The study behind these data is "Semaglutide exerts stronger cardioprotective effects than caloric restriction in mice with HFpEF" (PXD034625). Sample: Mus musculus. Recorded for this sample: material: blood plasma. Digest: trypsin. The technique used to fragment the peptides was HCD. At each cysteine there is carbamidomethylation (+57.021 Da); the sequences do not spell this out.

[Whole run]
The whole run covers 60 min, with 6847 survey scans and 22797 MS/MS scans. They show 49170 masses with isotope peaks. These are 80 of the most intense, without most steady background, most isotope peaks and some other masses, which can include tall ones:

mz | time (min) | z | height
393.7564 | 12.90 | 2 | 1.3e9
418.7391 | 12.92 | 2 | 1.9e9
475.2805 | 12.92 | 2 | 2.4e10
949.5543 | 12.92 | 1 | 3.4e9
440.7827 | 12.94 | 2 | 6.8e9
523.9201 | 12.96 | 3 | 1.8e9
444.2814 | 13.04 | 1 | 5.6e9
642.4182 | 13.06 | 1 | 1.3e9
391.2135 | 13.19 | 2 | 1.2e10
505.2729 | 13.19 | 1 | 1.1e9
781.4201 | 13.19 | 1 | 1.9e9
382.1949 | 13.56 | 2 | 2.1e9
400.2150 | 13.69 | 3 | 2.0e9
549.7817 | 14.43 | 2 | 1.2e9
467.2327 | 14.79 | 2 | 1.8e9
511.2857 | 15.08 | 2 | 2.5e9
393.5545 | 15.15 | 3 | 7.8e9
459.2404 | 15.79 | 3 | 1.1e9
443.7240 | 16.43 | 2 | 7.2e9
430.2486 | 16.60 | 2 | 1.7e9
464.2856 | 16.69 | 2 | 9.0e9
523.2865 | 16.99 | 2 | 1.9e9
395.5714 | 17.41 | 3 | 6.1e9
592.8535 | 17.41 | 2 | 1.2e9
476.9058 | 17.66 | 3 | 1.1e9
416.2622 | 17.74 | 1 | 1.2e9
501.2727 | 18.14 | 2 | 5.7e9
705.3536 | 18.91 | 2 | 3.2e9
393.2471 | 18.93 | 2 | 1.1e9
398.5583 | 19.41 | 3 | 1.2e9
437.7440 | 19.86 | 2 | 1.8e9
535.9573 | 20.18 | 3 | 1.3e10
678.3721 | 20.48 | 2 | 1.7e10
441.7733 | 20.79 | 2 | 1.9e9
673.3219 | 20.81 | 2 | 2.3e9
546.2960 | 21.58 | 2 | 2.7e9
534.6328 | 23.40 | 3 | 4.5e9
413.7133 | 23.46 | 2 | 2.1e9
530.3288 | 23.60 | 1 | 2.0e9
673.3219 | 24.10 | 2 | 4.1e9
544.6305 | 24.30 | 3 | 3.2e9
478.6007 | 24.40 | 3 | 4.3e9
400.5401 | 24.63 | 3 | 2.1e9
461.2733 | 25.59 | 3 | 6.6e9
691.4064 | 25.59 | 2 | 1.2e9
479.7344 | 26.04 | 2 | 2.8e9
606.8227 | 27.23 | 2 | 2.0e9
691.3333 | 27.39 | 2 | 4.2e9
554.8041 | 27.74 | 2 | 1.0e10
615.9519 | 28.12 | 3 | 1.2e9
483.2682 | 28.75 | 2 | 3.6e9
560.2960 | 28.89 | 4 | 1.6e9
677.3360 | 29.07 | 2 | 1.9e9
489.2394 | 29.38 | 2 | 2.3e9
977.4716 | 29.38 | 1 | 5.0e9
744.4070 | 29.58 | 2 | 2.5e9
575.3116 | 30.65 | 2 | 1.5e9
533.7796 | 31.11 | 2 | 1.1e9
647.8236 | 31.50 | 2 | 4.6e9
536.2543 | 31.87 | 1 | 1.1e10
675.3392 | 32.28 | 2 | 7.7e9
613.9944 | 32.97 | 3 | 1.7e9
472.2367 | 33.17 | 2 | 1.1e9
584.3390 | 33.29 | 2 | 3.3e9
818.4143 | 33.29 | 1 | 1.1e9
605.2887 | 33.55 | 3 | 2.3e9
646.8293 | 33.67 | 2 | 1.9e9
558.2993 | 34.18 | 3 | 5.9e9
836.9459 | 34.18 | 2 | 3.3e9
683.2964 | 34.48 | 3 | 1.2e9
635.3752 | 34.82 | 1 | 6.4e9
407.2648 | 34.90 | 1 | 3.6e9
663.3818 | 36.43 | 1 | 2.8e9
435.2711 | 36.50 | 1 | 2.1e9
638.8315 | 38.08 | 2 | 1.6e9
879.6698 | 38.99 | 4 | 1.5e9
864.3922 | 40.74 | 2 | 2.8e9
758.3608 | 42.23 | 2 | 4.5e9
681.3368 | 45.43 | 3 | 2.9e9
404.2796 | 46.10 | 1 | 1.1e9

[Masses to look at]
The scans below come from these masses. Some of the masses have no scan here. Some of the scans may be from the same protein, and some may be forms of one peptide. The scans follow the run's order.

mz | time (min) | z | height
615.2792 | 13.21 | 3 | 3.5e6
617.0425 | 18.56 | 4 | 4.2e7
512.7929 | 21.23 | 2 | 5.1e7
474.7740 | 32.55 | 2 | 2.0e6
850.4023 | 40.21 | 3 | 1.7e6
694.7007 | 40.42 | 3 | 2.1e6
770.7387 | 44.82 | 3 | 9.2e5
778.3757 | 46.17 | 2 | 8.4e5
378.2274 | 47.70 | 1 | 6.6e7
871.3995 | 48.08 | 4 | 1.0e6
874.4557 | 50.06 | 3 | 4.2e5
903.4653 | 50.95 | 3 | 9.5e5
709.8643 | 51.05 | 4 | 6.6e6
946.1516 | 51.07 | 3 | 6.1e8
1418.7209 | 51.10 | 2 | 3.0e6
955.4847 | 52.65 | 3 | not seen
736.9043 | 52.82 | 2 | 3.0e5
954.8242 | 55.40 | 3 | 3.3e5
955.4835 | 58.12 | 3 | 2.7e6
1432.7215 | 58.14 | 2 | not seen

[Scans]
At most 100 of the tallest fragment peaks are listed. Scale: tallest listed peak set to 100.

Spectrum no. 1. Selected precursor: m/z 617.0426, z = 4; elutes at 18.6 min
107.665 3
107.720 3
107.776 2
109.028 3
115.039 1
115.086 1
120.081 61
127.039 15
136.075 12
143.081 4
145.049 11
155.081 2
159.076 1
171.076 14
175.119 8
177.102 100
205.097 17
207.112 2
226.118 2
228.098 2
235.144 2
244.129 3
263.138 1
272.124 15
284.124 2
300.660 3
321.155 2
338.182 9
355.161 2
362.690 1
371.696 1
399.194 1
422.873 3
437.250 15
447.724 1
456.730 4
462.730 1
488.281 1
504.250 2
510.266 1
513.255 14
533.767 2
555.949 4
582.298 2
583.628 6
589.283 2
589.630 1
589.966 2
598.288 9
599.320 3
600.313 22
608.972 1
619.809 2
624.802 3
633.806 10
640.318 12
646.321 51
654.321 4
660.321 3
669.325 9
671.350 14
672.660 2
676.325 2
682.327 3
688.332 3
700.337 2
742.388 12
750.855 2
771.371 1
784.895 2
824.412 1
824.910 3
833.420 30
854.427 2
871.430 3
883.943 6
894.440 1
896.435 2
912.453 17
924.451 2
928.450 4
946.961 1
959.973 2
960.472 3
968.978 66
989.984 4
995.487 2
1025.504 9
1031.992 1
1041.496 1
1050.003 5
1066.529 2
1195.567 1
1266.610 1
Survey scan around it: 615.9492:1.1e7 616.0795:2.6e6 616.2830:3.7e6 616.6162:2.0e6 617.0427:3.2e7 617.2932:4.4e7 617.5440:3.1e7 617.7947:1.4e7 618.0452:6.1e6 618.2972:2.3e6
Likeliest peptide: unassigned

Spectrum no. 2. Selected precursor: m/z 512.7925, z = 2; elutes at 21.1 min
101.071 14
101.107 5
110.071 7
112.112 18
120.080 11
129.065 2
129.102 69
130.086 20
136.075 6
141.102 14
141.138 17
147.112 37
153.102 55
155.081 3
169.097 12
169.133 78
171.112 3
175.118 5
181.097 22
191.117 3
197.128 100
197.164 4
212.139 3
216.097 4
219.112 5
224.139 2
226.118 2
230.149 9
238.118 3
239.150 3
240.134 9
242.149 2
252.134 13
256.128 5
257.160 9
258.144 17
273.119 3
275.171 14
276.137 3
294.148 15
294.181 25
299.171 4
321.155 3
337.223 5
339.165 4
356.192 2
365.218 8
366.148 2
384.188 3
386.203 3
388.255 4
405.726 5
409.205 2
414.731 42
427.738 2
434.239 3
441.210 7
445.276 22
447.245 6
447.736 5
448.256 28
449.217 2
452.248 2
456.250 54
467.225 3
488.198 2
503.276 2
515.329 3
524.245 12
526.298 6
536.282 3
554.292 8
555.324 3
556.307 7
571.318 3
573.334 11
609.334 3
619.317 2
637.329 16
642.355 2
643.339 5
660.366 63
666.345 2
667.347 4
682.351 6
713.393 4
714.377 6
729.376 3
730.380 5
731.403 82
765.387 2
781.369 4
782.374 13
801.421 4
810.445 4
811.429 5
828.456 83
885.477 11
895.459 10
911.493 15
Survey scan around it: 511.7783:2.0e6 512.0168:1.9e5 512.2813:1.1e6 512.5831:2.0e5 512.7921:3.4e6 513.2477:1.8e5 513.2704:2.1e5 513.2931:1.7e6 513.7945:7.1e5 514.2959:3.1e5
Likeliest peptide: [Delta:H(2)C(2)]-IGPASQGLQK
Posterior probability: 0.50
Matched peaks: imm(Q) = 101.071; imm(K) = 101.107; a1 = 112.112; y1-H2O = 129.102; y1-NH3 = 130.086; PA-CO internal = 141.102; y1 = 147.112; GP internal = 155.081; PA internal = 169.097; a2 = 169.133; GL internal = 171.112; b2 = 197.128; SQ internal = 216.097; GPA internal = 226.118; PAS-H2O internal = 238.118; LQ internal = 242.149; PAS internal = 256.128; y2-H2O = 257.160; y2-NH3 = 258.144; SQG internal = 273.119; y2 = 275.171; b3 = 294.181; QGL internal = 299.171; a4 = 337.223; b4 = 365.218; PASQ internal = 384.188; SQGL internal = 386.203; y3 = 388.255; y8-H2O++ = 405.726; y8++ = 414.731; b5-H2O = 434.239; PASQG internal = 441.210; y4 = 445.276; b5 = 452.248; PASQGL internal = 554.292; y5-NH3 = 556.307; y5 = 573.334; a7 = 609.334; b7-H2O = 619.317; b7 = 637.329; y6-H2O = 642.355; y6-NH3 = 643.339; y6 = 660.366; y7-H2O = 713.393; y7-NH3 = 714.377; y7 = 731.403; y8-H2O = 810.445; y8-NH3 = 811.429; y8 = 828.456; y9 = 885.477

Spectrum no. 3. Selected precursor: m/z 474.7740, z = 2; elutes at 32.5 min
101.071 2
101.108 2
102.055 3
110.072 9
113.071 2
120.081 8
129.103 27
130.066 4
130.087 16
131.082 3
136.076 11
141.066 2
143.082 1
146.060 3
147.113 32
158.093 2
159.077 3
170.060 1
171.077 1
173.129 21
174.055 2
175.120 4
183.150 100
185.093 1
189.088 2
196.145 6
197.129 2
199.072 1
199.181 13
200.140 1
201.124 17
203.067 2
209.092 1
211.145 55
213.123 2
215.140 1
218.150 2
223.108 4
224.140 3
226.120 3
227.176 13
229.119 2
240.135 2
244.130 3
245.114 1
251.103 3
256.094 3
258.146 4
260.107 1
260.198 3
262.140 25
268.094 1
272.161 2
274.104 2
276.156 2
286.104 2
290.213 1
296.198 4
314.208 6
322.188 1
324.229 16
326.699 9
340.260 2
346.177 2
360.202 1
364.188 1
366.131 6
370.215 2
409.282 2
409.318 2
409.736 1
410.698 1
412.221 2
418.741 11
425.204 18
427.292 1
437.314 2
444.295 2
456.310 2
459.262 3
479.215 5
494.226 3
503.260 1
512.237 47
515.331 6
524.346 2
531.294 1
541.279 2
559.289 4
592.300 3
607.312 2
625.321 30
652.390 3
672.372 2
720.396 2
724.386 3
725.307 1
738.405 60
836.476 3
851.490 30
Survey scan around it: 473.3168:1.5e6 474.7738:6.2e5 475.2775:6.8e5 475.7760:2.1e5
Likeliest peptide: PLLISYDK
Posterior probability: 0.99
Matched peaks: imm(K) = 101.108; y1-H2O = 129.103; y1-NH3 = 130.087; imm(Y) = 136.076; y1 = 147.113; IS-CO internal = 173.129; a2 = 183.150; LL-CO internal = 199.181; IS internal = 201.124; b2 = 211.145; SY-CO internal = 223.108; LL internal = 227.176; y2-H2O = 244.130; y2-NH3 = 245.114; SY internal = 251.103; y2 = 262.140; LIS-H2O internal = 296.198; LIS internal = 314.208; b3 = 324.229; LLI internal = 340.260; ISY-H2O internal = 346.177; ISY internal = 364.188; SYD internal = 366.131; a4 = 409.318; y3 = 425.204; LLIS internal = 427.292; b4 = 437.314; ISYD internal = 479.215; y4-H2O = 494.226; y4 = 512.237; b5 = 524.346; y5-H2O = 607.312; y5 = 625.321; y6-H2O = 720.396; y6 = 738.405; y7 = 851.490

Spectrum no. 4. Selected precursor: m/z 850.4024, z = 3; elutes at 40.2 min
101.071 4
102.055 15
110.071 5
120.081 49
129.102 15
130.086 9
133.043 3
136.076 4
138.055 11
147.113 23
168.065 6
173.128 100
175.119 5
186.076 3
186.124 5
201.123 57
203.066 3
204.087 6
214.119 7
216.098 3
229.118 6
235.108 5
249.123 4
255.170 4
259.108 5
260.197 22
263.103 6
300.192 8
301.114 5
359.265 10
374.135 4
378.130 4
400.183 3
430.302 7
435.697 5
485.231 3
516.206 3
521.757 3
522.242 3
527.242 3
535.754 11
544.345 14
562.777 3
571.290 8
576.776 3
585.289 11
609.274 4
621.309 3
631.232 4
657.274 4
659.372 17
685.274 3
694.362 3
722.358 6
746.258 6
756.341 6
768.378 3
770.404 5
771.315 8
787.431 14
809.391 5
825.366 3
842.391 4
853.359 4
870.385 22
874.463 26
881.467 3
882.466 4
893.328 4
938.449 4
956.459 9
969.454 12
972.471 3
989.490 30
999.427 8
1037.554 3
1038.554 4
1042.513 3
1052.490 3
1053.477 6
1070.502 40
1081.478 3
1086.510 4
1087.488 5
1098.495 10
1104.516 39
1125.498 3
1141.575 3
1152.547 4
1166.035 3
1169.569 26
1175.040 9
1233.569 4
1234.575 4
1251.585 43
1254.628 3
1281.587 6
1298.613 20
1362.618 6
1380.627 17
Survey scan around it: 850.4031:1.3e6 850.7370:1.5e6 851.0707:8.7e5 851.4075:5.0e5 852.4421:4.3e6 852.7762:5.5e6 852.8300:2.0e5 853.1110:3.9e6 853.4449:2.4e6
Likeliest peptide: SIVNNGHSFNVEFDDSQDNAVLK
Posterior probability: 0.99
Matched peaks: imm(Q) = 101.071; imm(E) = 102.055; imm(H) = 110.071; imm(F) = 120.081; y1-H2O = 129.102; y1-NH3 = 130.086; y1 = 147.113; a2 = 173.128; VN-CO internal = 186.124; b2 = 201.123; DS internal = 203.066; VN internal = 214.119; SQ internal = 216.098; VE internal = 229.118; SF internal = 235.108; y2 = 260.197; FD internal = 263.103; b3 = 300.192; DNA internal = 301.114; y3 = 359.265; FDD internal = 378.130; DNAV internal = 400.183; y4 = 430.302; b10-NH3++ = 527.242; b10++ = 535.754; y5 = 544.345; b11-NH3++ = 576.776; y6 = 659.372; a7 = 694.362; b7 = 722.358; y7-NH3 = 770.404; y7 = 787.431; b8 = 809.391; y8 = 874.463; b9-H2O = 938.449; b9 = 956.459; y9-NH3 = 972.471; y9 = 989.490; a10 = 1042.513; b10-H2O = 1052.490; b10-NH3 = 1053.477; b10 = 1070.502; y10-H2O = 1086.510; y10-NH3 = 1087.488; y10 = 1104.516; y20++ = 1125.498; a11 = 1141.575; b11-NH3 = 1152.547; y21-H2O++ = 1166.035; b11 = 1169.569; y21++ = 1175.040; y11-H2O = 1233.569; y11-H2O 13C = 1234.575; y11 = 1251.585; b12-NH3 = 1281.587; b12 = 1298.613; y12-H2O = 1362.618; y12 = 1380.627

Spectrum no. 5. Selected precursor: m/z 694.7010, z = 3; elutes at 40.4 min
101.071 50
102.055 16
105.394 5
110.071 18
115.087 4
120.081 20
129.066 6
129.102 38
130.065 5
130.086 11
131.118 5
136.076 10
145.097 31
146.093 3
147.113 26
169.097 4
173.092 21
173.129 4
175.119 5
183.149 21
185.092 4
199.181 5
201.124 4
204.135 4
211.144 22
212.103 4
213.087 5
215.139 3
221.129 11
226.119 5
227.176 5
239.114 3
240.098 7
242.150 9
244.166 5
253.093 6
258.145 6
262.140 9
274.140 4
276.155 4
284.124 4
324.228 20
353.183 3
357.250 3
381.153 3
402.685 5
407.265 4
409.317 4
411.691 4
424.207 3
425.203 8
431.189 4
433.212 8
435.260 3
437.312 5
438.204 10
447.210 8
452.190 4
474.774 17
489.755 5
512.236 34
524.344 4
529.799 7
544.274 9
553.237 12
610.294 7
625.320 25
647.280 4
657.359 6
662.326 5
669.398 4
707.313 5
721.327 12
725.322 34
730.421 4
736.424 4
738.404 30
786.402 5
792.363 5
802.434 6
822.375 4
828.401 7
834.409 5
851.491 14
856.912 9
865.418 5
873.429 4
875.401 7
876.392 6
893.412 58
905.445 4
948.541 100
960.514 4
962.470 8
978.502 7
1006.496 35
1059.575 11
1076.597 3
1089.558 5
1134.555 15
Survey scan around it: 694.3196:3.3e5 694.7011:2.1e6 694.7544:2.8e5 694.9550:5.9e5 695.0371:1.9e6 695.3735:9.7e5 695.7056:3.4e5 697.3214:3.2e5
Against scan 3, the neutral mass is about 1133.55 Da heavier. Shared peaks include scan 3's y1, y2, y3, y4, y5, y6 and y7.
Likeliest peptide: TATAQHDPALQPLLISYDK
Posterior probability: 0.99
Matched peaks: imm(Q) = 101.071; imm(H) = 110.071; y1-H2O = 129.102; y1-NH3 = 130.086; imm(Y) = 136.076; a2 = 145.097; y1 = 147.113; PA internal = 169.097; b2 = 173.092; IS-CO internal = 173.129; PL-CO internal = 183.149; DP-CO internal = 185.092; LL-CO internal = 199.181; IS internal = 201.124; PL internal = 211.144; DP internal = 213.087; QP internal = 226.119; LL internal = 227.176; LQ internal = 242.150; HD internal = 253.093; y2 = 262.140; b3 = 274.140; DPA internal = 284.124; PLL internal = 324.228; QHD internal = 381.153; b8-H2O++ = 402.685; b8++ = 411.691; y3 = 425.203; PLLI internal = 437.312; b9-H2O++ = 438.204; b9++ = 447.210; AQHD internal = 452.190; y8++ = 474.774; y4 = 512.236; PLLIS internal = 524.344; y9-H2O++ = 529.799; b6 = 610.294; y5 = 625.320; b7-H2O = 707.313; b7 = 725.322; y6 = 738.404; b8 = 822.375; y7 = 851.491; a9 = 865.418; b9-H2O = 875.401; b9-NH3 = 876.392; b9 = 893.412; y8 = 948.541; a10 = 978.502; b10 = 1006.496; y9-NH3 = 1059.575; y9 = 1076.597; b11 = 1134.555

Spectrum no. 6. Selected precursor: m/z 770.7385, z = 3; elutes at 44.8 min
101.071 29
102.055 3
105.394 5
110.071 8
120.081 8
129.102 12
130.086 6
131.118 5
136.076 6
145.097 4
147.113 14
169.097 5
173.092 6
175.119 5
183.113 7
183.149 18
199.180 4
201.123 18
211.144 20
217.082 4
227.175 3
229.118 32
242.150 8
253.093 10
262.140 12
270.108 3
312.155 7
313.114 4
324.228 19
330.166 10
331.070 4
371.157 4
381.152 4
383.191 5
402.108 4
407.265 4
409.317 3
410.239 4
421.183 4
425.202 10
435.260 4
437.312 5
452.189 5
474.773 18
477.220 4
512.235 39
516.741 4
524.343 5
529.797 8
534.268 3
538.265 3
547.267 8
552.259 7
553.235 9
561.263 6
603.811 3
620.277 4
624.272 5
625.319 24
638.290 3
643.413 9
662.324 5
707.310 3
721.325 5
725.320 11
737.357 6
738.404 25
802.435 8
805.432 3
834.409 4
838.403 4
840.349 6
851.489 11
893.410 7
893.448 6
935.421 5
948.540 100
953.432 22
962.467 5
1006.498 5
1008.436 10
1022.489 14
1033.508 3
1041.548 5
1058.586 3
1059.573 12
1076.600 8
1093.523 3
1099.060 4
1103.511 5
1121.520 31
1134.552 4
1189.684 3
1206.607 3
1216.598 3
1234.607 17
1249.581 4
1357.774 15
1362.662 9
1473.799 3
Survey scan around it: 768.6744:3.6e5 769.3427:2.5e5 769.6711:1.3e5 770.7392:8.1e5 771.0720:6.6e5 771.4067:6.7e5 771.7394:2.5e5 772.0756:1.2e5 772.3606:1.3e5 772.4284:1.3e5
Against scan 5, the neutral mass is about 228.11 Da heavier. Recurring here: scan 5's y3, y4, y5, y6, y7, y8, y8++ and y9. Shifted by that mass, divided by the ion's charge: scan 5's b6 to 838.403 (b8 here), b7 to 953.432 (b9 here), b9 to 1121.520 (b11 here), b9++ to 561.263 (b11++ here), b10 to 1234.607 (b12 here).
Likeliest peptide: IDTATAQHDPALQPLLISYDK
Posterior probability: 0.99
Matched peaks: imm(Q) = 101.071; imm(H) = 110.071; y1-H2O = 129.102; y1-NH3 = 130.086; imm(Y) = 136.076; TA-CO internal = 145.097; y1 = 147.113; PA internal = 169.097; TA internal = 173.092; PL-CO internal = 183.149; LL-CO internal = 199.180; a2 = 201.123; PL internal = 211.144; DT internal = 217.082; LL internal = 227.175; b2 = 229.118; LQ internal = 242.150; HD internal = 253.093; y2 = 262.140; b3-H2O = 312.155; PLL internal = 324.228; b3 = 330.166; QHD internal = 381.152; b4-H2O = 383.191; PALQ internal = 410.239; HDPA internal = 421.183; y3 = 425.202; PLLI internal = 437.312; AQHD internal = 452.189; y8++ = 474.773; b9++ = 477.220; y4 = 512.235; b10-H2O++ = 516.741; PLLIS internal = 524.343; y9-H2O++ = 529.797; b11-H2O++ = 552.259; b11++ = 561.263; y5 = 625.319; y6 = 738.404; y14++ = 805.432; b8 = 838.403; y7 = 851.489; b9-H2O = 935.421; y8 = 948.540; b9 = 953.432; y19++ = 1041.548; y9-H2O = 1058.586; y9-NH3 = 1059.573; y9 = 1076.600; a11 = 1093.523; y20++ = 1099.060; b11-H2O = 1103.511; b11 = 1121.520; y10 = 1189.684; a12 = 1206.607; b12-H2O = 1216.598; b12 = 1234.607; y12 = 1357.774; b13 = 1362.662

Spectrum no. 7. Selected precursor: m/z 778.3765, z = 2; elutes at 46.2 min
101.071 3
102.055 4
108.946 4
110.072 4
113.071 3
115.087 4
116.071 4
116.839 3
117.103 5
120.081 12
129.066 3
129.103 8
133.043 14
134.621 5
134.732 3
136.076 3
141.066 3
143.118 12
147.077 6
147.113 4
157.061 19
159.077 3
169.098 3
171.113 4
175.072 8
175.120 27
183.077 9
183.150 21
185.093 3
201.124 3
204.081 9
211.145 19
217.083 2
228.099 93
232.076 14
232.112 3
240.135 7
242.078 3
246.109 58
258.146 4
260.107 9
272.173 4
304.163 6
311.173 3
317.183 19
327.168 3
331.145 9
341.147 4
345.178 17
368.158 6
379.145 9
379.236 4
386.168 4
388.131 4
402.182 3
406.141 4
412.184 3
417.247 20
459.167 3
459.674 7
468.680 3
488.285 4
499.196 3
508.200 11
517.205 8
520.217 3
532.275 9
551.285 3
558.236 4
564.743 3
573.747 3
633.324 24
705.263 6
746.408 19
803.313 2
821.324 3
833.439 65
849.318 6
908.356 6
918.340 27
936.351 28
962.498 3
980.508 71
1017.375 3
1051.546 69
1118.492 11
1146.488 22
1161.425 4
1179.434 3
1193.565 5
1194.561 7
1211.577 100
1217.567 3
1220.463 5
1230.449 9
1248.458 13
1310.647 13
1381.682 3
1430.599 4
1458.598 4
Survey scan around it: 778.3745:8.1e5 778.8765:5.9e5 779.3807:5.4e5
Likeliest peptide: SSAVCAFSLTDIER
Posterior probability: 0.99
Matched peaks: imm(E) = 102.055; imm(F) = 120.081; imm(C(cam)) = 133.043; SA-H2O internal = 141.066; AV-CO internal = 143.118; a2 = 147.077; b2-H2O = 157.061; SA internal = 159.077; AV internal = 171.113; b2 = 175.072; y1 = 175.120; SL internal = 201.124; CA-CO internal = 204.081; TD internal = 217.083; b3-H2O = 228.099; CA internal = 232.076; VC-CO internal = 232.112; SAV-H2O internal = 240.135; b3 = 246.109; SAV internal = 258.146; VC internal = 260.107; y2 = 304.163; a4 = 317.183; b4-H2O = 327.168; AVC internal = 331.145; b4 = 345.178; CAF internal = 379.145; AVCA internal = 402.182; y3 = 417.247; y4 = 532.275; b6-H2O = 558.236; y5 = 633.324; y6 = 746.408; y7 = 833.439; y8-H2O = 962.498; y8 = 980.508; y9 = 1051.546; y10-H2O = 1193.565; y10-NH3 = 1194.561; y10 = 1211.577; y11 = 1310.647; y12 = 1381.682

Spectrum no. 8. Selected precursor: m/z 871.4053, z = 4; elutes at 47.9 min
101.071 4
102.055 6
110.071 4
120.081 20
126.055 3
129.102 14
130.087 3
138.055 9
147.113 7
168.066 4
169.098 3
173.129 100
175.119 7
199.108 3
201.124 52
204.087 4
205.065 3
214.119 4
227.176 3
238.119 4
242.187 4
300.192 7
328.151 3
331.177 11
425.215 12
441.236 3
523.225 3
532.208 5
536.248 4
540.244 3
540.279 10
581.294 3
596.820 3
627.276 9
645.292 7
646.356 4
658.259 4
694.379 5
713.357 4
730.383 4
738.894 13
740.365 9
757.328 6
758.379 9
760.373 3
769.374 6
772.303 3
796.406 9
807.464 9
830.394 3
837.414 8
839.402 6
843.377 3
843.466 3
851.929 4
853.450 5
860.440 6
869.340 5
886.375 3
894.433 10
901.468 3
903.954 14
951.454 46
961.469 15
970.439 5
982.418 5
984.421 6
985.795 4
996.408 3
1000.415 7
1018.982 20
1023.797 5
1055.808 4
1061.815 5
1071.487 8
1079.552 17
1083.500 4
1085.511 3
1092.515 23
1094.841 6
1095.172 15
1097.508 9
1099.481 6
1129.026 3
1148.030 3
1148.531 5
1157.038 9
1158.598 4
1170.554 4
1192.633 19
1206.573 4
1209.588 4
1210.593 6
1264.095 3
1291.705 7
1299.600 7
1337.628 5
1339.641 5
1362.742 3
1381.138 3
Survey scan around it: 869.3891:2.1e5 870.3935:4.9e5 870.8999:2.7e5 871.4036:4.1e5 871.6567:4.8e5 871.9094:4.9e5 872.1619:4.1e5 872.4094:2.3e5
Likeliest peptide: SIVNNGHSFN[Deamidated]VEFDDSQDNAVLKGGPLSDSYR
Posterior probability: 0.70
Other candidates: SIVNN[Deamidated]GHSFNVEFDDSQDNAVLKGGPLSDSYR (0.25)
Matched peaks for the leading candidate: imm(Q) = 101.071; imm(E) = 102.055; imm(H) = 110.071; imm(F) = 120.081; a2 = 173.129; y1 = 175.119; b2 = 201.124; VN internal = 214.119; LK internal = 242.187; b3 = 300.192; y3 = 425.215; b10++ = 536.248; y4 = 540.244; y10++ = 540.279; y11++ = 596.820; y5 = 627.276; y12++ = 646.356; y14-NH3++ = 730.383; y14++ = 738.894; y6 = 740.365; y15++ = 796.406; y7 = 837.414; y16-NH3++ = 851.929; y16++ = 860.440; y8 = 894.433; y17++ = 903.954; y9 = 951.454; y18++ = 961.469; y27+++ = 985.795; y19++ = 1018.982; y28+++ = 1023.797; y29+++ = 1061.815; b10 = 1071.487; y10 = 1079.552; y20++ = 1092.515; y30+++ = 1094.841; y30+++ 13C = 1095.172; y21-H2O++ = 1148.030; y21-NH3++ = 1148.531; y21++ = 1157.038; b11 = 1170.554; y11 = 1192.633; y22++ = 1206.573; y23++ = 1264.095; y12 = 1291.705; b12 = 1299.600; y24++ = 1337.628; y13 = 1362.742; y25++ = 1381.138

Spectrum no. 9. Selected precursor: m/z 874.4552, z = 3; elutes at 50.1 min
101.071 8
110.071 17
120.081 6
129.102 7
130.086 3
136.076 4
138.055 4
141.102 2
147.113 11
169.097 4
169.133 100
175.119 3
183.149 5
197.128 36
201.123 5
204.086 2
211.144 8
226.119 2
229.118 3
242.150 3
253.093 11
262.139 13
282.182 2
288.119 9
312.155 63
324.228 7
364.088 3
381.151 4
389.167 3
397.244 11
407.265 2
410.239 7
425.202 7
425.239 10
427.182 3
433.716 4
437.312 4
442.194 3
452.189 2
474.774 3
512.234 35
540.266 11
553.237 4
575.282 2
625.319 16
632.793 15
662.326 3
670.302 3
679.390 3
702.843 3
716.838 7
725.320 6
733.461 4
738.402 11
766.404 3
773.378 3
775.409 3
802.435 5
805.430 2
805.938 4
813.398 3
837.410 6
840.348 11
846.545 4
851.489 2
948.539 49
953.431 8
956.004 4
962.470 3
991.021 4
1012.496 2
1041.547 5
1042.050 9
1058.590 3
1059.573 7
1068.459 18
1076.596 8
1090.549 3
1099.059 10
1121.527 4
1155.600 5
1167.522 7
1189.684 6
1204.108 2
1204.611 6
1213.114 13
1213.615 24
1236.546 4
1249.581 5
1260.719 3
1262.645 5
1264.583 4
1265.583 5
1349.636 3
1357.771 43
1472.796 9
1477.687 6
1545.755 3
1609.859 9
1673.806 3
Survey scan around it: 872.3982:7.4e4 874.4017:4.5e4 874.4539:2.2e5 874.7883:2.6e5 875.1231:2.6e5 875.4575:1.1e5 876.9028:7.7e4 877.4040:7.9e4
Relative to scan 6, the neutral mass is about 311.15 Da heavier. The peaks in common include scan 6's y7, y8, y8++, y9, y10, y12, y14++ and y19++. Moved by the same mass, divided by the ion's charge: that scan's b2 to 540.266 (b5 here), b9 to 1264.583 (b12 here), b9++ to 632.793 (b12++ here), b11++ to 716.838 (b14++ here), b12 to 1545.755 (b15 here).
Likeliest peptide: PVDIDTATAQHDPALQPLLISYDK
Posterior probability: 0.99
Matched peaks: imm(Q) = 101.071; imm(H) = 110.071; y1-H2O = 129.102; y1-NH3 = 130.086; imm(Y) = 136.076; PA-CO internal = 141.102; y1 = 147.113; PA internal = 169.097; a2 = 169.133; PL-CO internal = 183.149; b2 = 197.128; IS internal = 201.123; PL internal = 211.144; QP internal = 226.119; DI internal = 229.118; LQ internal = 242.150; HD internal = 253.093; y2 = 262.139; PAL internal = 282.182; DTA internal = 288.119; b3 = 312.155; PLL internal = 324.228; QHD internal = 381.151; DTAT internal = 389.167; a4 = 397.244; PALQ internal = 410.239; y3 = 425.202; b4 = 425.239; PLLI internal = 437.312; AQHD internal = 452.189; y8++ = 474.774; y4 = 512.234; b5 = 540.266; b11++ = 575.282; y5 = 625.319; b12++ = 632.793; y12++ = 679.390; b14++ = 716.838; y6 = 738.402; b15++ = 773.378; y14++ = 805.430; y14++ 13C = 805.938; b8 = 813.398; b16++ = 837.410; y7 = 851.489; y8 = 948.539; y18++ = 991.021; b10 = 1012.496; y19++ = 1041.547; y19++ 13C = 1042.050; y9-H2O = 1058.590; y9-NH3 = 1059.573; y9 = 1076.596; y21++ = 1155.600; y10 = 1189.684; y22-H2O++ = 1204.108; y22-NH3++ = 1204.611; y22++ = 1213.114; y22++ 13C = 1213.615; y11 = 1260.719; y23++ = 1262.645; b12 = 1264.583; b12 13C = 1265.583; y12 = 1357.771; y13 = 1472.796; b15 = 1545.755; y14 = 1609.859; b16 = 1673.806

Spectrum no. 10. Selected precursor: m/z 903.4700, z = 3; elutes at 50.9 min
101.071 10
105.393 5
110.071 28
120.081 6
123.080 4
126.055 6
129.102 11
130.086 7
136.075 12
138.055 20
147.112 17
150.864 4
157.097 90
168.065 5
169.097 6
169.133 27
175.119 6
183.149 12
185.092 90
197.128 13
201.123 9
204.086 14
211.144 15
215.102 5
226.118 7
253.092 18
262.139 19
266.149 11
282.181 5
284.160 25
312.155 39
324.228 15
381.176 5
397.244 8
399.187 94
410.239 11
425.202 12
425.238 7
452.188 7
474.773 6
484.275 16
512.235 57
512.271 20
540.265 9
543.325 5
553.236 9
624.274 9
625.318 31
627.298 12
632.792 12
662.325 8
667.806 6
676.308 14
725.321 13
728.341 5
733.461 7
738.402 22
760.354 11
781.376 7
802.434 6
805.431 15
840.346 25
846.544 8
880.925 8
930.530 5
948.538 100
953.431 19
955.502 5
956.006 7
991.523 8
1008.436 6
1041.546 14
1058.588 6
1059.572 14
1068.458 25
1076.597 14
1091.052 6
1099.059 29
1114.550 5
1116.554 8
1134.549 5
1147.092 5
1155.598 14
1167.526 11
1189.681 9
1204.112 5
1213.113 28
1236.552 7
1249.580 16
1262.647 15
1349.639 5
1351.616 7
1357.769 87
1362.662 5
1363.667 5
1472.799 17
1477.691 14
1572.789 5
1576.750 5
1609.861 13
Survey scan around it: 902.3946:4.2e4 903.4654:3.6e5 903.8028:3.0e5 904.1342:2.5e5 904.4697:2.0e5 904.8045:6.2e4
Relative to scan 9, the neutral mass is about 87.04 Da heavier. Shared peaks include that scan's y12, y13, y14, y14++, y19++, y21++, y22++ and y23++. Moved by the same mass, divided by the ion's charge: that scan's b4 to 512.271 (b5 here), b5 to 627.298 (b6 here), b12 to 1351.616 (b13 here), b12++ to 676.308 (b13++ here), b14++ to 760.354 (b15++ here).
Likeliest peptide: SPVDIDTATAQHDPALQPLLISYDK
Posterior probability: 0.90
Matched peaks: imm(Q) = 101.071; imm(H) = 110.071; y1-H2O = 129.102; y1-NH3 = 130.086; imm(Y) = 136.075; y1 = 147.112; a2 = 157.097; PA internal = 169.097; PV-CO internal = 169.133; PL-CO internal = 183.149; b2 = 185.092; PV internal = 197.128; IS internal = 201.123; PL internal = 211.144; VD internal = 215.102; QP internal = 226.118; HD internal = 253.092; y2 = 262.139; b3-H2O = 266.149; PAL internal = 282.181; b3 = 284.160; PVD internal = 312.155; PLL internal = 324.228; b4-H2O = 381.176; b4 = 399.187; PALQ internal = 410.239; y3 = 425.202; PVDI internal = 425.238; AQHD internal = 452.188; y8++ = 474.773; a5 = 484.275; y4 = 512.235; b5 = 512.271; PVDID internal = 540.265; y5 = 625.318; b6 = 627.298; b13++ = 676.308; b7 = 728.341; y6 = 738.402; b15++ = 760.354; b8-H2O = 781.376; y14++ = 805.431; b17++ = 880.925; y8-H2O = 930.530; y8 = 948.538; y17++ = 955.502; y17++ 13C = 956.006; y19++ = 1041.546; y9-H2O = 1058.588; y9-NH3 = 1059.572; y9 = 1076.597; y21-NH3++ = 1147.092; y21++ = 1155.598; y10 = 1189.681; y22-H2O++ = 1204.112; y22++ = 1213.113; y23++ = 1262.647; b13 = 1351.616; y12 = 1357.769; y13 = 1472.799; y14 = 1609.861

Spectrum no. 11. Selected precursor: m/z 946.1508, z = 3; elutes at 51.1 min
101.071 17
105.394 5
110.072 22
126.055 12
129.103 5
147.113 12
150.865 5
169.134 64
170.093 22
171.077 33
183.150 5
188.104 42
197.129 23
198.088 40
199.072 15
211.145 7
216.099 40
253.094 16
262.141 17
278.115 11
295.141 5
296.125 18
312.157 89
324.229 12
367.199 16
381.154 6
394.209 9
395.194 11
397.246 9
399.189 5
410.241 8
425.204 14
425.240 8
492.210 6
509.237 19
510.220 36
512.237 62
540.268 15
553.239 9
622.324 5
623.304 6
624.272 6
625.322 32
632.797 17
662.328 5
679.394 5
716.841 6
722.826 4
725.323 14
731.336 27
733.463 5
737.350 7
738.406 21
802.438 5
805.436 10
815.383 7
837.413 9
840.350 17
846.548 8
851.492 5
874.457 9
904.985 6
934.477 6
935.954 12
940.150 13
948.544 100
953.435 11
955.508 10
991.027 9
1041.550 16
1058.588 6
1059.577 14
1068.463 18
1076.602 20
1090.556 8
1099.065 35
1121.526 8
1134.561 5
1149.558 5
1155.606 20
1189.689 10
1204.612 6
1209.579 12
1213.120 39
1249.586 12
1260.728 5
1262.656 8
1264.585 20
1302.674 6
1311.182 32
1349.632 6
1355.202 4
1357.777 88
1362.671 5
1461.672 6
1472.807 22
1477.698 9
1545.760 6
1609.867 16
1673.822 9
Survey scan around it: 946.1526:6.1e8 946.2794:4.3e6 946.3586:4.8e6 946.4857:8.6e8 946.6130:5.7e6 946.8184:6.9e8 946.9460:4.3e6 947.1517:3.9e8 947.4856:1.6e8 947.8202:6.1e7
Compared with scan 10, the neutral mass is about 128.04 Da heavier. Shared peaks include scan 10's y13, y14, y14++, y17++, y19++, y21++, y22++ and y23++.
Likeliest peptide: QSPVDIDTATAQHDPALQPLLISYDK
Posterior probability: 0.99
Matched peaks: a1 = 101.071; imm(H) = 110.072; y1-H2O = 129.103; y1 = 147.113; PV-CO internal = 169.134; PL-CO internal = 183.150; a2 = 188.104; PV internal = 197.129; b2-H2O = 198.088; b2-NH3 = 199.072; PL internal = 211.145; b2 = 216.099; HD internal = 253.094; y2 = 262.141; b3-H2O = 295.141; b3-NH3 = 296.125; PVD internal = 312.157; PLL internal = 324.229; QHD internal = 381.154; b4-H2O = 394.209; b4-NH3 = 395.194; SPVD internal = 399.189; PALQ internal = 410.241; y3 = 425.204; PVDI internal = 425.240; b5-H2O = 509.237; b5-NH3 = 510.220; y4 = 512.237; PVDID internal = 540.268; b6-H2O = 622.324; b6-NH3 = 623.304; y5 = 625.322; y12++ = 679.394; b14-H2O++ = 731.336; b7-H2O = 737.350; y6 = 738.406; y14++ = 805.436; b16-H2O++ = 815.383; y7 = 851.492; y24+++ = 874.457; y16++ = 904.985; b18-H2O++ = 935.954; precursor-H2O+++ = 940.150; y8 = 948.544; y17++ = 955.508; y18++ = 991.027; y19++ = 1041.550; y9-H2O = 1058.588; y9-NH3 = 1059.577; y9 = 1076.602; y20-NH3++ = 1090.556; y20++ = 1099.065; y21++ = 1155.606; y10 = 1189.689; y22-NH3++ = 1204.612; b12-H2O = 1209.579; y22++ = 1213.120; y11 = 1260.728; y23++ = 1262.656; y24-NH3++ = 1302.674; y24++ = 1311.182; y12 = 1357.777; b14-H2O = 1461.672; y13 = 1472.807; y14 = 1609.867

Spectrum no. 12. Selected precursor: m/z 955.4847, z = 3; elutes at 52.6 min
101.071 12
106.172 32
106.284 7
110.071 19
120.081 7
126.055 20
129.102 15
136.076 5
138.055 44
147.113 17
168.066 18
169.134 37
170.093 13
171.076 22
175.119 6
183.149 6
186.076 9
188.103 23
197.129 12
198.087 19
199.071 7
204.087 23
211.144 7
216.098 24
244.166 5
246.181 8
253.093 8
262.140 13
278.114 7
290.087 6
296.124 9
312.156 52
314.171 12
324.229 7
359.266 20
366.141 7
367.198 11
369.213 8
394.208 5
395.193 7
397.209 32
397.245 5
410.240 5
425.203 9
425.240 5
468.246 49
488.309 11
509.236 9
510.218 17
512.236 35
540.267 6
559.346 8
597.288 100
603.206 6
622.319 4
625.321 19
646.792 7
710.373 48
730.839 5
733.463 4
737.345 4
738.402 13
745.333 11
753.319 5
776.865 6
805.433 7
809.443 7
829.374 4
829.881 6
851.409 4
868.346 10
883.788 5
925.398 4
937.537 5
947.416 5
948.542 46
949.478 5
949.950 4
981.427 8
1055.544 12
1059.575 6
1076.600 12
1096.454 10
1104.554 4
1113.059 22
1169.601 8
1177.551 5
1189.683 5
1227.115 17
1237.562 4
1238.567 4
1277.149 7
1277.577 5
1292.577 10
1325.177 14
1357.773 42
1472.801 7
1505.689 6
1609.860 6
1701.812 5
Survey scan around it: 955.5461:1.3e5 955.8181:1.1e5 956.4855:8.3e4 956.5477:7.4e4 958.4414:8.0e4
Likeliest peptide: QSPVDIDTAT[Formyl]AQHDPALQPLLISYDK
Posterior probability: 0.45
Other candidates: QSPVDIDT[Formyl]ATAQHDPALQPLLISYDK (0.45)
Matched peaks for the leading candidate: a1 = 101.071; imm(H) = 110.071; y1-H2O = 129.102; imm(Y) = 136.076; y1 = 147.113; a2 = 188.103; b2-H2O = 198.087; b2-NH3 = 199.071; b2 = 216.098; y2 = 262.140; b3-NH3 = 296.124; PVD internal = 312.156; PLL internal = 324.229; b4-H2O = 394.208; b4-NH3 = 395.193; DPAL internal = 397.209; PALQ internal = 410.240; y3 = 425.203; PVDI internal = 425.240; b5-H2O = 509.236; b5-NH3 = 510.218; y4 = 512.236; PVDID internal = 540.267; b6-H2O = 622.319; y5 = 625.321; b7-H2O = 737.345; y6 = 738.402; b14-H2O++ = 745.333; y14++ = 805.433; b16-H2O++ = 829.374; b16-H2O++ 13C = 829.881; y24+++ = 883.788; y8 = 948.542; precursor-H2O+++ = 949.478; b18-H2O++ = 949.950; y19++ = 1055.544; y9-NH3 = 1059.575; y9 = 1076.600; y20-NH3++ = 1104.554; y20++ = 1113.059; y21++ = 1169.601; y10 = 1189.683; y22++ = 1227.115; b12-H2O = 1237.562; b12-H2O 13C = 1238.567; y24++ = 1325.177; y12 = 1357.773; y13 = 1472.801; y14 = 1609.860

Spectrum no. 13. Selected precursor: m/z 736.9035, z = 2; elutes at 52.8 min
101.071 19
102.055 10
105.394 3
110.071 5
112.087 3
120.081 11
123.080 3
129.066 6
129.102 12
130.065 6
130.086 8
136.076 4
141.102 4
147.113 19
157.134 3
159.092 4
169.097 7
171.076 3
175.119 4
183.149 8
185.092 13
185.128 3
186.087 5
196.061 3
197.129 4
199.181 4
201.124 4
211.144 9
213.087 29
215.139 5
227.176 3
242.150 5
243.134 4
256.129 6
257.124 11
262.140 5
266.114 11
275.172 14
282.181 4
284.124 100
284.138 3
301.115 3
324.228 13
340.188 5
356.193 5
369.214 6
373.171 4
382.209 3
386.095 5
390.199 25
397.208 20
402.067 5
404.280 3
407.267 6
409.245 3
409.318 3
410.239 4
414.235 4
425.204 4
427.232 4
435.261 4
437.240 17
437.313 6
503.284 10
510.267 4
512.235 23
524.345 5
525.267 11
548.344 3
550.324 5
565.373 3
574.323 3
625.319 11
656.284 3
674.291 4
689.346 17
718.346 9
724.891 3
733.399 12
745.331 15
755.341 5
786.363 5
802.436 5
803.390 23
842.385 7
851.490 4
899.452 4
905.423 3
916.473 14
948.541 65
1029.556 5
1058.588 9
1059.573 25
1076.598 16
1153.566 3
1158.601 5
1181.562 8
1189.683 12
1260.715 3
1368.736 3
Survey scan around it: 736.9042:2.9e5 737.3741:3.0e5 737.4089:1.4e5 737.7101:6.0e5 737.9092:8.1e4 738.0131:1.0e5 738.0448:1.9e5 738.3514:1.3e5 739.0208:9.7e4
Compared with scan 3, this peptide measures about 524.26 Da heavier. The peaks in common include scan 3's y1, y2, y3, y4, y5 and y7.
Likeliest peptide: DPALQPLLISYDK
Posterior probability: 0.99
Matched peaks: imm(Q) = 101.071; y1-H2O = 129.102; y1-NH3 = 130.086; imm(Y) = 136.076; PA-CO internal = 141.102; y1 = 147.113; AL-CO internal = 157.134; PA internal = 169.097; PL-CO internal = 183.149; a2 = 185.092; AL internal = 185.128; LL-CO internal = 199.181; IS internal = 201.124; PL internal = 211.144; b2 = 213.087; LL internal = 227.176; LQ internal = 242.150; a3 = 256.129; y2 = 262.140; b3-H2O = 266.114; PAL internal = 282.181; b3 = 284.124; PLL internal = 324.228; a4 = 369.214; b4 = 397.208; PALQ internal = 410.239; y3 = 425.204; PLLI internal = 437.313; y4 = 512.235; PLLIS internal = 524.345; b5 = 525.267; y5 = 625.319; y7 = 851.490; y8 = 948.541; y9-H2O = 1058.588; y9-NH3 = 1059.573; y9 = 1076.598; y10 = 1189.683; y11 = 1260.715

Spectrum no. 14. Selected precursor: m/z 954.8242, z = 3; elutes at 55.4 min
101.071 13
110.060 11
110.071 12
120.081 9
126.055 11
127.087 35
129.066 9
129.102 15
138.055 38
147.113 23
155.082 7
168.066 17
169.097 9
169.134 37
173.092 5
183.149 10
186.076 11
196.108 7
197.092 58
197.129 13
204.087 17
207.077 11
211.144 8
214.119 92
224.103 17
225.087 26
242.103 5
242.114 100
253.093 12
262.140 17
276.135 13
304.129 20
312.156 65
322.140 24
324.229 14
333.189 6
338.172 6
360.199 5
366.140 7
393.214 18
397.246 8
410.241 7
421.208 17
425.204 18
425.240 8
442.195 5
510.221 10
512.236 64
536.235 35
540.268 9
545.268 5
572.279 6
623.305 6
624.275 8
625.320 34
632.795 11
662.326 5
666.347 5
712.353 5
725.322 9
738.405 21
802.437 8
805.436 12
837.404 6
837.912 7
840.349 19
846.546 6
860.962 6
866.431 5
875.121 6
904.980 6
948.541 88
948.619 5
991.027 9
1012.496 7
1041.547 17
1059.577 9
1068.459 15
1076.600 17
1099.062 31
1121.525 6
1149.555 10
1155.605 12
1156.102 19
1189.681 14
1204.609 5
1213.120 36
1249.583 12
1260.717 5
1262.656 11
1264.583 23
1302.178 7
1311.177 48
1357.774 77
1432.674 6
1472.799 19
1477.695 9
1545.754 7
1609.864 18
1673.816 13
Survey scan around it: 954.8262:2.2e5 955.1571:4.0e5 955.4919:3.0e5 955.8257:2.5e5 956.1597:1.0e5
Relative to scan 11, the neutral mass is about 26.02 Da heavier. The peaks in common include that scan's y16++, y18++, y19++, y20++, y21++, y22++, y23++ and y24++. Moved by the same mass: scan 11's b2 to 242.114.
Likeliest peptide: [Delta:H(2)C(2)]-QSPVDIDTATAQHDPALQPLLISYDK
Posterior probability: 0.50
Matched peaks: imm(Q) = 101.071; imm(H) = 110.071; a1 = 127.087; y1-H2O = 129.102; y1 = 147.113; b1 = 155.082; PA internal = 169.097; PV-CO internal = 169.134; TA internal = 173.092; PL-CO internal = 183.149; PV internal = 197.129; PL internal = 211.144; a2 = 214.119; b2-H2O = 224.103; b2-NH3 = 225.087; b2 = 242.114; HD internal = 253.093; y2 = 262.140; PVD internal = 312.156; b3-NH3 = 322.140; PLL internal = 324.229; PALQ internal = 410.241; b4-NH3 = 421.208; y3 = 425.204; PVDI internal = 425.240; y4 = 512.236; b5-NH3 = 536.235; PVDID internal = 540.268; y5 = 625.320; b6 = 666.347; y6 = 738.405; y14++ = 805.436; y16++ = 904.980; y8 = 948.541; y18++ = 991.027; y19++ = 1041.547; y9-NH3 = 1059.577; y9 = 1076.600; y20++ = 1099.062; y21++ = 1155.605; y21++ 13C = 1156.102; y10 = 1189.681; y22-NH3++ = 1204.609; y22++ = 1213.120; y11 = 1260.717; y23++ = 1262.656; y24-H2O++ = 1302.178; y24++ = 1311.177; y12 = 1357.774; y13 = 1472.799; y14 = 1609.864

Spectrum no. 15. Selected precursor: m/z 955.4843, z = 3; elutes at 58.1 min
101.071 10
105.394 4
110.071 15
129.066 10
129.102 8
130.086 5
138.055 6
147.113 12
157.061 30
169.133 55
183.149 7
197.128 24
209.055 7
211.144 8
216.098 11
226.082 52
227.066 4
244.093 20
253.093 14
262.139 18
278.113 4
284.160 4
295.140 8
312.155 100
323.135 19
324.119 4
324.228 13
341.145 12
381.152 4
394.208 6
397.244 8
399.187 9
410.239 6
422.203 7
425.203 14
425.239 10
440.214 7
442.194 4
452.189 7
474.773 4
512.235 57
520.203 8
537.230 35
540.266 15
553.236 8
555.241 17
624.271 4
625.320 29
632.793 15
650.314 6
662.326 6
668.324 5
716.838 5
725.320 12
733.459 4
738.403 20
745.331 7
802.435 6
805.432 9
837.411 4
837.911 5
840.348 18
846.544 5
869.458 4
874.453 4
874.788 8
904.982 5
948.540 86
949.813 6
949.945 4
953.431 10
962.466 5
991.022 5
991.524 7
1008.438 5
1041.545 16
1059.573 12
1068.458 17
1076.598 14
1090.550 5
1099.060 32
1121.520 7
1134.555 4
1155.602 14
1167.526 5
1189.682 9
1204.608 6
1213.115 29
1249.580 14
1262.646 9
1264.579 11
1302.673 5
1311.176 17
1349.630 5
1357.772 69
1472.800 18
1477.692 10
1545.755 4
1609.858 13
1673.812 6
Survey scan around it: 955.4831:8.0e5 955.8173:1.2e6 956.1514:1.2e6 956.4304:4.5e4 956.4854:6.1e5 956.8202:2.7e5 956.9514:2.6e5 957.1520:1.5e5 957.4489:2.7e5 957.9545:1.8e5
Against scan 11, this peptide measures about 28.00 Da heavier. Recurring here: that scan's y18++, y19++, y20++, y21++, y22++, y23++, y24++ and y24+++. Moved by the same mass: scan 11's b2 to 244.093.
Likeliest peptide: [Formyl]-QSPVDIDTATAQHDPALQPLLISYDK
Posterior probability: 0.80
Other candidates: QS[Formyl]PVDIDTATAQHDPALQPLLISYDK (0.05)
Matched peaks for the leading candidate: imm(Q) = 101.071; imm(H) = 110.071; a1 = 129.066; y1-H2O = 129.102; y1-NH3 = 130.086; y1 = 147.113; b1 = 157.061; PV-CO internal = 169.133; PL-CO internal = 183.149; PV internal = 197.128; PL internal = 211.144; a2 = 216.098; b2-H2O = 226.082; b2-NH3 = 227.066; b2 = 244.093; HD internal = 253.093; y2 = 262.139; SPV internal = 284.160; PVD internal = 312.155; b3-H2O = 323.135; b3-NH3 = 324.119; PLL internal = 324.228; b3 = 341.145; QHD internal = 381.152; SPVD internal = 399.187; PALQ internal = 410.239; b4-H2O = 422.203; y3 = 425.203; PVDI internal = 425.239; b4 = 440.214; AQHD internal = 452.189; y8++ = 474.773; y4 = 512.235; b5-H2O = 537.230; PVDID internal = 540.266; b5 = 555.241; y5 = 625.320; b6-H2O = 650.314; b6 = 668.324; y6 = 738.403; b14-H2O++ = 745.331; y14++ = 805.432; y15++ = 869.458; y24+++ = 874.453; y24+++ 13C = 874.788; y16++ = 904.982; y8 = 948.540; precursor-NH3+++ = 949.813; b18-H2O++ = 949.945; y18++ = 991.022; y18++ 13C = 991.524; y19++ = 1041.545; y9-NH3 = 1059.573; y9 = 1076.598; y20-NH3++ = 1090.550; y20++ = 1099.060; y21++ = 1155.602; y10 = 1189.682; y22-NH3++ = 1204.608; y22++ = 1213.115; y23++ = 1262.646; y24-NH3++ = 1302.673; y24++ = 1311.176; y12 = 1357.772; y13 = 1472.800; y14 = 1609.858

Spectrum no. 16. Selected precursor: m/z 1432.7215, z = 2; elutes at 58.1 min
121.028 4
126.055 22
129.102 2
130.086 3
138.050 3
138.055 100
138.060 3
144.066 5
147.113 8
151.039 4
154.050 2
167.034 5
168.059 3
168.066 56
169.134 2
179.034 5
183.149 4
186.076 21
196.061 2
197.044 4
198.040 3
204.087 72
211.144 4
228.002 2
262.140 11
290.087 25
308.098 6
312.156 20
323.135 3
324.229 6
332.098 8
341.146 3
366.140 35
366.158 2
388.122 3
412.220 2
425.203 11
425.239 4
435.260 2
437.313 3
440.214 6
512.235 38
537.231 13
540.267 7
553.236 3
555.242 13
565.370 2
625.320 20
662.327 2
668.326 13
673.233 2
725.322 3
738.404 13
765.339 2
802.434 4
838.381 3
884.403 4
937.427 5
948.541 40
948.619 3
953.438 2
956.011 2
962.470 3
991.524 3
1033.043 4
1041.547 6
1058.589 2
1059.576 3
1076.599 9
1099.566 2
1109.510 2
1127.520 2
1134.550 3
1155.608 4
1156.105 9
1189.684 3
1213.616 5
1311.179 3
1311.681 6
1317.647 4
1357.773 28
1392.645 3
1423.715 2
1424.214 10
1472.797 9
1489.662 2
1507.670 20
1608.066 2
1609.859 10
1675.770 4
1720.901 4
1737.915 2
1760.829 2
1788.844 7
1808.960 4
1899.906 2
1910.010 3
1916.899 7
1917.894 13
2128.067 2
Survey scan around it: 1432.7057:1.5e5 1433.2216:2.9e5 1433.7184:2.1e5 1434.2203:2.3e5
Relative to scan 11, this peptide measures about 28.00 Da heavier. Shared peaks include that scan's y9, y10, y12, y13, y14, y19++, y21++ and y24++.
Likeliest peptide: [Formyl]-QSPVDIDTATAQHDPALQPLLISYDK
Posterior probability: 0.90
Matched peaks: y1-H2O = 129.102; y1-NH3 = 130.086; y1 = 147.113; PL-CO internal = 183.149; PL internal = 211.144; y2 = 262.140; PVD internal = 312.156; b3-H2O = 323.135; PLL internal = 324.229; b3 = 341.146; a4 = 412.220; y3 = 425.203; PVDI internal = 425.239; PLLI internal = 437.313; b4 = 440.214; y4 = 512.235; b5-H2O = 537.231; PVDID internal = 540.267; b5 = 555.242; y5 = 625.320; b6 = 668.326; y6 = 738.404; b7-H2O = 765.339; b16++ = 838.381; b8 = 884.403; b9-H2O = 937.427; y8 = 948.541; y19-NH3++ = 1033.043; y19++ = 1041.547; y9-H2O = 1058.589; y9-NH3 = 1059.576; y9 = 1076.599; b11-H2O = 1109.510; b11 = 1127.520; y21++ = 1155.608; y21++ 13C = 1156.105; y10 = 1189.684; y24++ = 1311.179; y24++ 13C = 1311.681; y12 = 1357.773; b13 = 1392.645; precursor-H2O++ = 1423.715; precursor-NH3++ = 1424.214; y13 = 1472.797; b14-H2O = 1489.662; b14 = 1507.670; y14 = 1609.859; b16 = 1675.770; y15-NH3 = 1720.901; y15 = 1737.915; b17 = 1788.844; y16 = 1808.960; y17 = 1910.010; b18 = 1916.899; b18 13C = 1917.894

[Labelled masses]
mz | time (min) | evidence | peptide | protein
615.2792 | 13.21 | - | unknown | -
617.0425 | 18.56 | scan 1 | unknown | -
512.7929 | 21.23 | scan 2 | [Delta:H(2)C(2)]-IGPASQGLQK (uncertain) | Ca2, if the peptide is right
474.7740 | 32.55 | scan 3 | PLLISYDK | Ca2
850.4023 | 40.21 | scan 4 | SIVNNGHSFNVEFDDSQDNAVLK | Ca2
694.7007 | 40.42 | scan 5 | TATAQHDPALQPLLISYDK | Ca2
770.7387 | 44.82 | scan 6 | IDTATAQHDPALQPLLISYDK | Ca2
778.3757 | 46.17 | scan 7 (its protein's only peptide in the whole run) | SSAVCAFSLTDIER | Sema4a (rests on one peptide)
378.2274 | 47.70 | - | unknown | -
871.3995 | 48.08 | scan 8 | SIVNNGHSFN[Deamidated]VEFDDSQDNAVLKGGPLSDSYR (site uncertain) | Ca2
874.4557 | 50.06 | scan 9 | PVDIDTATAQHDPALQPLLISYDK | Ca2
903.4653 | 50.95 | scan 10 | SPVDIDTATAQHDPALQPLLISYDK | Ca2
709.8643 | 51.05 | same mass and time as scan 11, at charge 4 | QSPVDIDTATAQHDPALQPLLISYDK | Ca2
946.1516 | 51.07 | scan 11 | QSPVDIDTATAQHDPALQPLLISYDK | Ca2
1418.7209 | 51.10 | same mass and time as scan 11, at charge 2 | QSPVDIDTATAQHDPALQPLLISYDK | Ca2
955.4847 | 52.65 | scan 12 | QSPVDIDTAT[Formyl]AQHDPALQPLLISYDK (site uncertain) | Ca2
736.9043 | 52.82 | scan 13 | DPALQPLLISYDK | Ca2
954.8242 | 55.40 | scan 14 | [Delta:H(2)C(2)]-QSPVDIDTATAQHDPALQPLLISYDK (uncertain) | Ca2, if the peptide is right
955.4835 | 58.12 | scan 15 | [Formyl]-QSPVDIDTATAQHDPALQPLLISYDK (site uncertain) | Ca2
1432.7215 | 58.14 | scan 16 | [Formyl]-QSPVDIDTATAQHDPALQPLLISYDK | Ca2

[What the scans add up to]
- Scans 3, 4, 5, 6, 8, 9, 10, 11, 12, 13, 15 and 16: 9 peptides of Carbonic anhydrase 2 (Ca2, P00920). These scans cover residues 28-53 and 58-89 of its 260 residues. Scans 2 and 14 may belong here too.